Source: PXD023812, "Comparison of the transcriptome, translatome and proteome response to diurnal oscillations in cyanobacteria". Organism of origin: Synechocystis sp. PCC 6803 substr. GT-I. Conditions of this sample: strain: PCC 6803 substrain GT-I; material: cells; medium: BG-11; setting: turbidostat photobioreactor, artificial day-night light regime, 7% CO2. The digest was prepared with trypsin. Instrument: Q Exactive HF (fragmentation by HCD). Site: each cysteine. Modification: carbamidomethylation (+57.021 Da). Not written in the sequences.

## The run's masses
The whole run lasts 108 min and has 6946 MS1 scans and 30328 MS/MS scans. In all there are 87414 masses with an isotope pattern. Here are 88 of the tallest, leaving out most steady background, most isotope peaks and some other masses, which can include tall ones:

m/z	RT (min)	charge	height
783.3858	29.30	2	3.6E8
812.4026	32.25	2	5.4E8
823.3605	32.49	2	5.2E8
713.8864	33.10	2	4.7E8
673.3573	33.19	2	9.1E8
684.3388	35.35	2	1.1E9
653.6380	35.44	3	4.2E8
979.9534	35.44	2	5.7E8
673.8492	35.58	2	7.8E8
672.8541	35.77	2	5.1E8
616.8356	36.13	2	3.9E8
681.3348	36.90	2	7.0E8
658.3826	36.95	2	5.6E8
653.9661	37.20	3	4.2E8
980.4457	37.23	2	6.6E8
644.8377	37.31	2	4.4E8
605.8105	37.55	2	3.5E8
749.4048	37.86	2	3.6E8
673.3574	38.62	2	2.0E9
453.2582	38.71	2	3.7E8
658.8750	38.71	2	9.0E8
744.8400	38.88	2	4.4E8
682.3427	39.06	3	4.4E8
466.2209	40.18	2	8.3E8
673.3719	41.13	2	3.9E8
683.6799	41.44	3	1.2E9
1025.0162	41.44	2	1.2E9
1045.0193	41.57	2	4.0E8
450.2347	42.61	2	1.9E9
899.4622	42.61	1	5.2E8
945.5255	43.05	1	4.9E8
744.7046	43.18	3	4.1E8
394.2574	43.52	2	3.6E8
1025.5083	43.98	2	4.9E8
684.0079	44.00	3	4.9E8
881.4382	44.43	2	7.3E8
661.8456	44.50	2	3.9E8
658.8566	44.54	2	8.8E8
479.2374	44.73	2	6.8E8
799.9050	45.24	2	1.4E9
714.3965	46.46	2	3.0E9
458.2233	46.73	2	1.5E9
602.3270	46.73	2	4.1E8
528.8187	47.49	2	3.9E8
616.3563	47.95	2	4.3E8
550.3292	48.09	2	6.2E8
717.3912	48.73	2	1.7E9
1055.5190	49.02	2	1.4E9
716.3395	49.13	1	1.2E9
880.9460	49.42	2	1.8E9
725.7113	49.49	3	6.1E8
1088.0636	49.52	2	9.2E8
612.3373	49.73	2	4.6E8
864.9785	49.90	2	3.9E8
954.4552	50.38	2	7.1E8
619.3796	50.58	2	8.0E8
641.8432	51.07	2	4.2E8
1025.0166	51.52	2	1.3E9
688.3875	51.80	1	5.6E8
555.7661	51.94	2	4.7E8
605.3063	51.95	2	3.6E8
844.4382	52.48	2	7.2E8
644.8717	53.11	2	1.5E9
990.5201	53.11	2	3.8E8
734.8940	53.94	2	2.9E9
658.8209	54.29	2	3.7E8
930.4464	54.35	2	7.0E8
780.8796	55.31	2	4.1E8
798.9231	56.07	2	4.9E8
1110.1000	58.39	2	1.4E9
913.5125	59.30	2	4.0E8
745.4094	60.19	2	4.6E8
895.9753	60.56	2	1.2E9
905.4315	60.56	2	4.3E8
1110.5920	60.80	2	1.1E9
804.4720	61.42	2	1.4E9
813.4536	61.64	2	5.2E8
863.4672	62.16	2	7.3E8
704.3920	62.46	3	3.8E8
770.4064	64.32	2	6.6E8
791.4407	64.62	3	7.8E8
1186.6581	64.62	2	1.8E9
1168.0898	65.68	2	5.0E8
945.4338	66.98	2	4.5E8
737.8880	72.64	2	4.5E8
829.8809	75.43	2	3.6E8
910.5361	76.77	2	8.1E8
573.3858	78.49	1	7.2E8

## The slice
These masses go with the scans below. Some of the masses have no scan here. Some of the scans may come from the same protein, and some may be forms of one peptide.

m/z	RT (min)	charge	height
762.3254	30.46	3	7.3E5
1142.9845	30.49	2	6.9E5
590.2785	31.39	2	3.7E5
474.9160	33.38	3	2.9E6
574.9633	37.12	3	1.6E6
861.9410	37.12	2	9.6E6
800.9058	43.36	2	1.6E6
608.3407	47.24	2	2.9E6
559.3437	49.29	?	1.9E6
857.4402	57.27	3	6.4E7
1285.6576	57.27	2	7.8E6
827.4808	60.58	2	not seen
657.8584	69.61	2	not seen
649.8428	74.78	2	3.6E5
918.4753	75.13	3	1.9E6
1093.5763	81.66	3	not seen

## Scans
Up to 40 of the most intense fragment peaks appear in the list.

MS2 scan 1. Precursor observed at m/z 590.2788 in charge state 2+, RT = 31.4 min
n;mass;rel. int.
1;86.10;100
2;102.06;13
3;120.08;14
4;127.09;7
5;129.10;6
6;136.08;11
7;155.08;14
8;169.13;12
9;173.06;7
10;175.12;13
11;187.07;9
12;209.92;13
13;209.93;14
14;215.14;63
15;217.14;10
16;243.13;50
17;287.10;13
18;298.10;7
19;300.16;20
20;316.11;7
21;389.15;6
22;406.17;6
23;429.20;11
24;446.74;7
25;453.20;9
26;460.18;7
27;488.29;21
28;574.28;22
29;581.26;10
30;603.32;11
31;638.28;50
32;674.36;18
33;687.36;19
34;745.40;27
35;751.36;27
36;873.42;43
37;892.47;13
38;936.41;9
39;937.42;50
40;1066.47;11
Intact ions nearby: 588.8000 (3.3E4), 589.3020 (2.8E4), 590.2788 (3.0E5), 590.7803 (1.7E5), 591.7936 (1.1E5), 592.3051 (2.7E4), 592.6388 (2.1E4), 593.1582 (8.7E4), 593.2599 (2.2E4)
Labelled peaks: 175.12 y1 | 453.20 y3 | 581.26 y4 | 638.28 y5 | 751.36 y6 | 937.42 y8 | 1066.47 y9 | 243.13 b2 | 300.16 b3 | 429.20 b4 | 574.28 y5-64 | 687.36 y6-64 | 873.42 y8-64 | 215.14 a2 | 187.07 EG internal | 298.10 EGE-18 internal | 316.11 EGE internal | 86.10 immonium L/I | 102.06 immonium E
Proposed peptides:
#1 LEGELGQMM[+15.9949]R (50%)
#2 LEGELGQM[+15.9949]MR (45%)
Localization is not certain.

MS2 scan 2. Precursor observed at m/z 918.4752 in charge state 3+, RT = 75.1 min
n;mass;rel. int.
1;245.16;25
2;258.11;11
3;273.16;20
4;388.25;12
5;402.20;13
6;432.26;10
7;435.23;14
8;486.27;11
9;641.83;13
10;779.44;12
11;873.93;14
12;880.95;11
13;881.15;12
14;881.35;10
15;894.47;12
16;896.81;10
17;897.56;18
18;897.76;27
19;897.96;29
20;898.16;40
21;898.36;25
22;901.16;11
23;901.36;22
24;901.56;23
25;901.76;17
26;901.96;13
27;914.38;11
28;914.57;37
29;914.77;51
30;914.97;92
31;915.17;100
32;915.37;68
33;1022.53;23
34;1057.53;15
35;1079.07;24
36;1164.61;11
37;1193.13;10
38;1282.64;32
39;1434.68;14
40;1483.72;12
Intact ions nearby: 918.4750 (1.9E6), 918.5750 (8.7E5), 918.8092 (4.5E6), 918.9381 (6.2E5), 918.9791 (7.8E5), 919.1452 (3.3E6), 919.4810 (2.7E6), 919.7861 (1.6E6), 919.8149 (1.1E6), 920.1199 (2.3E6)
Labelled peaks: 432.26 y4 | 779.44 y7 | 894.47 y8 | 1057.53 y9 | 1282.64 y11 | 641.83 y11^2 | 1483.72 y13 | 258.11 b3-18
Proposed peptides:
#1 SSTISQAIQQLLNSPQYDSLFGVTR (90%)

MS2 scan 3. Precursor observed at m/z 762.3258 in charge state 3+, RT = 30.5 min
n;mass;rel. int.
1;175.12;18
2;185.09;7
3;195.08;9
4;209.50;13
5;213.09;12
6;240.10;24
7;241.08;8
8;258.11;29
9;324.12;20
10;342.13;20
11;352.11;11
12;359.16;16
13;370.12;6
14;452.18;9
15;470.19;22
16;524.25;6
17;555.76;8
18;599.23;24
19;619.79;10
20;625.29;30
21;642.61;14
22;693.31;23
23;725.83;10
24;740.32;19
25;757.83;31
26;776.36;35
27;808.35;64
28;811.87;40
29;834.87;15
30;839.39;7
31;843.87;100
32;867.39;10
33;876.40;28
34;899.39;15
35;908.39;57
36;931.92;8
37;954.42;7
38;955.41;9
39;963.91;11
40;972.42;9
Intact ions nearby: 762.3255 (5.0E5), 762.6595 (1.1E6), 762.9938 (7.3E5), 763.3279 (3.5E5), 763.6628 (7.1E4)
Labelled peaks: 175.12 y1 | 524.25 y4 | 625.29 y5 | 740.32 y6 | 839.39 y7 | 954.42 y8 | 555.76 y9^2 | 619.79 y10^2 | 693.31 y11^2 | 757.83 y12^2 | 808.35 y13^2 | 843.87 y14^2 | 908.39 y15^2 | 972.42 y16^2 | 213.09 b2 | 342.13 b3 | 470.19 b4 | 599.23 b5 | 725.83 y12-64^2 | 776.36 y13-64^2 | 811.87 y14-64^2 | 834.87 y14-18^2 | 876.40 y15-64^2 | 899.39 y15-18^2 | 963.91 y16-17^2 | 195.08 b2-18 | 324.12 b3-18 | 452.18 b4-18 | 185.09 a2 | 240.10 EQ-18 internal | 258.11 EQ internal | 359.16 TEQ internal
Proposed peptides:
#1 [-17.0265]-QTEQEATEM[+15.9949]QRDVDTYADR (99%)

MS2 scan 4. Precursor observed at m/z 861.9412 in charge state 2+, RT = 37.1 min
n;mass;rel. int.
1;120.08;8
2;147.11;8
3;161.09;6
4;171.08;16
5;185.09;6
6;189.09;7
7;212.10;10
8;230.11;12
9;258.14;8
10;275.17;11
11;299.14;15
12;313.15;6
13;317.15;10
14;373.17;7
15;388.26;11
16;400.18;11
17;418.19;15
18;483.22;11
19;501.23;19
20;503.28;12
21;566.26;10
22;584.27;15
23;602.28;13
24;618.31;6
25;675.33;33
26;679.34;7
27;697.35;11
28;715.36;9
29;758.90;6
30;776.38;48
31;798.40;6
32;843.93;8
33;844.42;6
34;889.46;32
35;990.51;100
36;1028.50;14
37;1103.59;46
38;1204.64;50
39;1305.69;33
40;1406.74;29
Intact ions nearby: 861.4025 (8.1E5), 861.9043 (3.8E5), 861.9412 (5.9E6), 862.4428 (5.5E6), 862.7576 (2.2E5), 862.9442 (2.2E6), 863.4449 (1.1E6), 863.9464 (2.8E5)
Labelled peaks: 147.11 y1 | 275.17 y2 | 388.26 y3 | 503.28 y4 | 618.31 y5 | 675.33 y6 | 776.38 y7 | 889.46 y8 | 990.51 y9 | 1103.59 y10 | 1204.64 y11 | 1305.69 y12 | 1406.74 y13 | 189.09 b2 | 317.15 b3 | 418.19 b4 | 258.14 y2-17 | 758.90 y14-18^2 | 171.08 b2-18 | 299.14 b3-18 | 400.18 b4-18 | 501.23 b5-18 | 602.28 b6-18 | 715.36 b7-18 | 161.09 a2 | 212.10 TQ-18 internal | 230.11 TQ internal
Proposed peptides:
#1 STQTTTITLTGDDLQK (99%)

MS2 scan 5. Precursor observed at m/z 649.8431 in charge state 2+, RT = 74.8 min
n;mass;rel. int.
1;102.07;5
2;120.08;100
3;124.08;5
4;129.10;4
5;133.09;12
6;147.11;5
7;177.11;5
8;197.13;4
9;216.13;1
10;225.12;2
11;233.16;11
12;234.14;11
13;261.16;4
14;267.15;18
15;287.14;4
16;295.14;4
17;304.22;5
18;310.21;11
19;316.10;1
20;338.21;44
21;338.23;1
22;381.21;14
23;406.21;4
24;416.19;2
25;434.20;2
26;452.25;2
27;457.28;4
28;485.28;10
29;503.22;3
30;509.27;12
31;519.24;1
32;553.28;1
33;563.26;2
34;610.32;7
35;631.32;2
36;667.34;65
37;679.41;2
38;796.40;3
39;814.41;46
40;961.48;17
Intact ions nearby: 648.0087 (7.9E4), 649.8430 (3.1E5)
Labelled peaks: 147.11 y1 | 234.14 y2 | 381.21 y3 | 452.25 y4 | 509.27 y5 | 610.32 y6 | 667.34 y7 | 814.41 y8 | 961.48 y9 | 225.12 b2 | 338.21 b3 | 485.28 b4 | 129.10 y1-18 | 216.13 y2-18 | 796.40 y8-18 | 197.13 a2 | 310.21 a3 | 457.28 a4 | 233.16 IF-28 internal | 261.16 IF internal | 267.15 FF-28 internal | 287.14 GTGA internal | 295.14 FF internal | 120.08 immonium F
Proposed peptides:
#1 [-17.0265]-QIIFFGTGAFSK (99%)

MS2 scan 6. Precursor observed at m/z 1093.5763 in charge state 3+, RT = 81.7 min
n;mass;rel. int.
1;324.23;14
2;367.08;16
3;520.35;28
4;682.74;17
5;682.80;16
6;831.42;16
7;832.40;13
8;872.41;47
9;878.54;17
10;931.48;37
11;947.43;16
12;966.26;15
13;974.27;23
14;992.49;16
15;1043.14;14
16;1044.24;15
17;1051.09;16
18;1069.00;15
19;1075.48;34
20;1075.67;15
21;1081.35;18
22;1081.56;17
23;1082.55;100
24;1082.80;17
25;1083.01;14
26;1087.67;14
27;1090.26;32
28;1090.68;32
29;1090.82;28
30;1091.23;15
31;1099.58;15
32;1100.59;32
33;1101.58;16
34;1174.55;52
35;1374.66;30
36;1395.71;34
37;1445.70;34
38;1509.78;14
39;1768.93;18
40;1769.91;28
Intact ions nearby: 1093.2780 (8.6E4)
Labelled peaks: no ion series assigned
Proposed peptides: none found
Part of the spectrum fits: TAAISALGELGNPEALPLLASLVQDEDWQVR/3 at m/z 1092.91, with 832.40 y6 | 1075.48 y8 | 1174.55 y9 | 1374.66 y11 | 1395.71 b15 | 1445.70 y12 | 1768.93 y15

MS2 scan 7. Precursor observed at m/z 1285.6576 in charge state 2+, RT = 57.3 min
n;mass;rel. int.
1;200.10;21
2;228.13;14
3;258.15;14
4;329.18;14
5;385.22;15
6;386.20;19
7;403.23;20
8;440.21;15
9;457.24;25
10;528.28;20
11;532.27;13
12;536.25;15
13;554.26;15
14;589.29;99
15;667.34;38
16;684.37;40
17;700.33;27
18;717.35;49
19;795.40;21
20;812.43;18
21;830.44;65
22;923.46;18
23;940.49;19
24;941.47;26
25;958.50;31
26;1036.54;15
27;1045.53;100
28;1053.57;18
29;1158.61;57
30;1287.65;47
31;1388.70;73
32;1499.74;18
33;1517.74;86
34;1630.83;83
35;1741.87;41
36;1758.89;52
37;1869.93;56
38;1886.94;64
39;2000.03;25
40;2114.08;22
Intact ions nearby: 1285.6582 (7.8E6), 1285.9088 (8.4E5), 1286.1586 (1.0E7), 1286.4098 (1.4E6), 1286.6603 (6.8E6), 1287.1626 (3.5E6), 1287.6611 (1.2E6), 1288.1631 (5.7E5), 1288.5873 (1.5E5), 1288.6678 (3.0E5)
Labelled peaks: 403.23 y3 | 532.27 y4 | 589.29 y5 | 717.35 y6 | 830.44 y7 | 958.50 y8 | 1045.53 y9 | 1158.61 y10 | 1287.65 y11 | 1388.70 y12 | 1517.74 y13 | 1630.83 y14 | 1758.89 y15 | 1886.94 y16 | 2000.03 y17 | 2114.08 y18 | 228.13 b3 | 457.24 b5 | 684.37 b7 | 812.43 b8 | 940.49 b9 | 1053.57 b10 | 258.15 y2-17 | 385.22 y3-18 | 386.20 y3-17 | 700.33 y6-17 | 941.47 y8-17 | 1499.74 y13-18 | 1741.87 y15-17 | 1869.93 y16-17 | 440.21 b5-17 | 554.26 b6-17 | 667.34 b7-17 | 795.40 b8-17 | 923.46 b9-17 | 1036.54 b10-17 | 200.10 AQ internal | 329.18 TNI internal
Proposed peptides:
#1 GVAQTNIQQLETELSQLQGEQQK (98%)

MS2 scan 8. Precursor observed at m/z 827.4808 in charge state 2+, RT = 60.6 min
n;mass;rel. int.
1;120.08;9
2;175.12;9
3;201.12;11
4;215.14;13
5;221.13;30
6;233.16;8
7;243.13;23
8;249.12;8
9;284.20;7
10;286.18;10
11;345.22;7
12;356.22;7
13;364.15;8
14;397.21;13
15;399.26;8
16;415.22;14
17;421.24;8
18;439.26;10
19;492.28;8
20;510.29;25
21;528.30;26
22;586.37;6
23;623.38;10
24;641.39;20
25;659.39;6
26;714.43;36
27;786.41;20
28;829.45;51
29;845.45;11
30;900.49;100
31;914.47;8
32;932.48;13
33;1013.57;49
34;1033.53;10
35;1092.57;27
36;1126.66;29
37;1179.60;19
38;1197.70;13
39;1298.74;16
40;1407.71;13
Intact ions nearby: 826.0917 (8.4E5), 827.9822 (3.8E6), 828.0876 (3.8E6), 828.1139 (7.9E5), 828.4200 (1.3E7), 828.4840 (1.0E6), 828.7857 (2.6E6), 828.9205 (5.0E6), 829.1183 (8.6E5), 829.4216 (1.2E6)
Labelled peaks: 175.12 y1 | 345.22 y3 | 586.37 y6 | 714.43 y8 | 829.45 y9 | 900.49 y10 | 1013.57 y11 | 1126.66 y12 | 1197.70 y13 | 1298.74 y14 | 243.13 b2 | 356.22 b3 | 528.30 b5 | 641.39 b6 | 439.26 b4-18 | 510.29 b5-18 | 623.38 b6-18 | 215.14 a2 | 284.20 LVA internal | 286.18 ITA internal | 399.26 LITA internal
Proposed peptides:
#1 ELITALIAN[+0.9840]GAAGLVAR (99%)

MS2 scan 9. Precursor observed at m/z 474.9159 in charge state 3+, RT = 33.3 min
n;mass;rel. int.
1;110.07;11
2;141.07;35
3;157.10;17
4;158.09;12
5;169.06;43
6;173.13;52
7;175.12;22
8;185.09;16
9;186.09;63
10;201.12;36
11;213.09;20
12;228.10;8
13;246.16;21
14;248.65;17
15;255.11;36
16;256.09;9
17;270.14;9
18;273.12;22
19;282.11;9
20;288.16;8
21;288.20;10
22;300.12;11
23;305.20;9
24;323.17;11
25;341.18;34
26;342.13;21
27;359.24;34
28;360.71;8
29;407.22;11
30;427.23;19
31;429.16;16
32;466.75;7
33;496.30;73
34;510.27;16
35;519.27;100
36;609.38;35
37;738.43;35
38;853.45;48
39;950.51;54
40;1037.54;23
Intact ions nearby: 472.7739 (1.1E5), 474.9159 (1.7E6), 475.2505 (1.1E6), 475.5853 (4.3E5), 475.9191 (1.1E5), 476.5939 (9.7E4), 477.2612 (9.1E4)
Labelled peaks: 175.12 y1 | 246.16 y2 | 359.24 y3 | 496.30 y4 | 248.65 y4^2 | 609.38 y5 | 305.20 y5^2 | 738.43 y6 | 853.45 y7 | 427.23 y7^2 | 950.51 y8 | 1037.54 y9 | 519.27 y9^2 | 186.09 b2 | 273.12 b3 | 360.71 y6-18^2 | 466.75 y8-18^2 | 510.27 y9-18^2 | 169.06 b2-17 | 255.11 b3-18 | 256.09 b3-17 | 158.09 a2 | 157.10 SP-28 internal | 173.13 SL-28 internal | 185.09 SP internal | 201.12 SL internal | 213.09 PD internal | 270.14 SLS-18 internal | 282.11 SPD-18 internal | 288.16 SLS internal | 300.12 SPD internal | 342.13 PDE internal | 429.16 SPDE internal | 110.07 immonium H
Proposed peptides:
#1 ANSLSPDEIHLAR (99%)

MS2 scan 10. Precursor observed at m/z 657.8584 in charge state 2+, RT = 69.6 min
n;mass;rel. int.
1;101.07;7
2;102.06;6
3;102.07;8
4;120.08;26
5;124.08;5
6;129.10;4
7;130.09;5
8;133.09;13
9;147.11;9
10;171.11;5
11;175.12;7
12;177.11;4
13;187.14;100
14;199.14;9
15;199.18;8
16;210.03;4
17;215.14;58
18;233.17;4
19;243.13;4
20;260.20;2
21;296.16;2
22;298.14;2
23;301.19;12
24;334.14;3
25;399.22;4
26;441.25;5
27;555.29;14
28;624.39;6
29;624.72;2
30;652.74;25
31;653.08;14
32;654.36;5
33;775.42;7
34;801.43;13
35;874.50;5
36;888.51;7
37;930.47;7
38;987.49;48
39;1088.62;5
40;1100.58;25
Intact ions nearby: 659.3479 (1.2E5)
Labelled peaks: 147.11 y1 | 441.25 y3 | 555.29 y4 | 654.36 y5 | 801.43 y6 | 930.47 y7 | 987.49 y8 | 1100.58 y9 | 215.14 b2 | 129.10 y1-18 | 130.09 y1-17 | 187.14 a2 | 171.11 IG internal | 334.14 GEF internal | 102.06 immonium E | 120.08 immonium F
Proposed peptides:
#1 TLIGEFVNFFK (99%)

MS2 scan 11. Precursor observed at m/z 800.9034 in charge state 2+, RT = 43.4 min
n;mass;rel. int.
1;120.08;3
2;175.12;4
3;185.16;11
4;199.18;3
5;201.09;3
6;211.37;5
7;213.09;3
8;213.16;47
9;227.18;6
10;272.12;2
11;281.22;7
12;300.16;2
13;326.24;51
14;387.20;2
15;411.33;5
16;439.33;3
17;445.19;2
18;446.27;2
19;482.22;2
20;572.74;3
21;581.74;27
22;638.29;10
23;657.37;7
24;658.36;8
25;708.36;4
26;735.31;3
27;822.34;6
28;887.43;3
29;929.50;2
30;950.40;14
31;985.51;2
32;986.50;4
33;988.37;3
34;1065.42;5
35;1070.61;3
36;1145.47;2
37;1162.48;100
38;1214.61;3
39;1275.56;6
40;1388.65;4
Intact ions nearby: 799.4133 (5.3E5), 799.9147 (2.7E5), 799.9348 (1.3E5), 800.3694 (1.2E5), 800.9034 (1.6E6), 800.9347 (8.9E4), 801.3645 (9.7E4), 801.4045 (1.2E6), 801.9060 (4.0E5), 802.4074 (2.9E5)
Labelled peaks: 175.12 y1 | 387.20 y3 | 735.31 y6 | 822.34 y7 | 950.40 y9 | 1065.42 y10 | 1162.48 y11 | 581.74 y11^2 | 1275.56 y12 | 638.29 y12^2 | 1388.65 y13 | 213.16 b2 | 326.24 b3 | 439.33 b4 | 1214.61 b12 | 572.74 y11-18^2 | 185.16 a2 | 411.33 a4 | 199.18 LL-28 internal | 213.09 PD internal | 227.18 LL internal
Proposed peptides:
#1 VLLLPDGASSCTPDR (99%)
Apparently also in the isolation window: EAALDIVNDPNGITR/2 at m/z 799.41, with 201.09 b2 | 272.12 b3 | 446.27 y4 | 657.37 y6 | 985.51 y9

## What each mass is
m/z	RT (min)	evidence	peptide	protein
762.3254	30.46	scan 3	[-17.0265]-QTEQEATEM[+15.9949]QRDVDTYADR	Slr0848 protein (Q55436)
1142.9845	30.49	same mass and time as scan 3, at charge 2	[-17.0265]-QTEQEATEM[+15.9949]QRDVDTYADR	Slr0848 protein (Q55436)
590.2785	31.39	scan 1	LEGELGQMM[+15.9949]R (site uncertain)	Slr0848 protein (Q55436)
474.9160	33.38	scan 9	ANSLSPDEIHLAR	gspE
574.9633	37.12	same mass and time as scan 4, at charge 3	STQTTTITLTGDDLQK	Slr1275 protein (P74187)
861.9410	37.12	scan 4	STQTTTITLTGDDLQK	Slr1275 protein (P74187)
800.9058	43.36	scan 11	VLLLPDGASSCTPDR	Sll0497 protein (Q55492)
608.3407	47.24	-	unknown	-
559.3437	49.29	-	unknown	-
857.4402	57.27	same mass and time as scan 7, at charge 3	GVAQTNIQQLETELSQLQGEQQK	Slr1275 protein (P74187)
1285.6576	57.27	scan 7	GVAQTNIQQLETELSQLQGEQQK	Slr1275 protein (P74187)
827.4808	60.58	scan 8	ELITALIAN[+0.9840]GAAGLVAR	Slr1275 protein (P74187)
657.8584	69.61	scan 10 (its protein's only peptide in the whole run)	TLIGEFVNFFK	Slr0871 protein (P73767) (rests on one peptide)
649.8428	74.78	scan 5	[-17.0265]-QIIFFGTGAFSK	Sll0497 protein (Q55492)
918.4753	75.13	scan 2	SSTISQAIQQLLNSPQYDSLFGVTR	Slr2122 protein (P73989)
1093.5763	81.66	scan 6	unknown	-

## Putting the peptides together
- Scans 1 and 3: 2 peptides of Slr0848 protein (slr0848, Q55436). These scans cover residues 193-211 and 216-225 of its 277 residues.
- Scans 4, 7 and 8: 3 peptides of Slr1275 protein (slr1275, P74187). These scans cover residues 19-34, 64-86 and 228-244 of its 284 residues.
- Scans 5 and 11: 2 peptides of Sll0497 protein (sll0497, Q55492). These scans cover residues 78-89 and 217-231 of its 275 residues.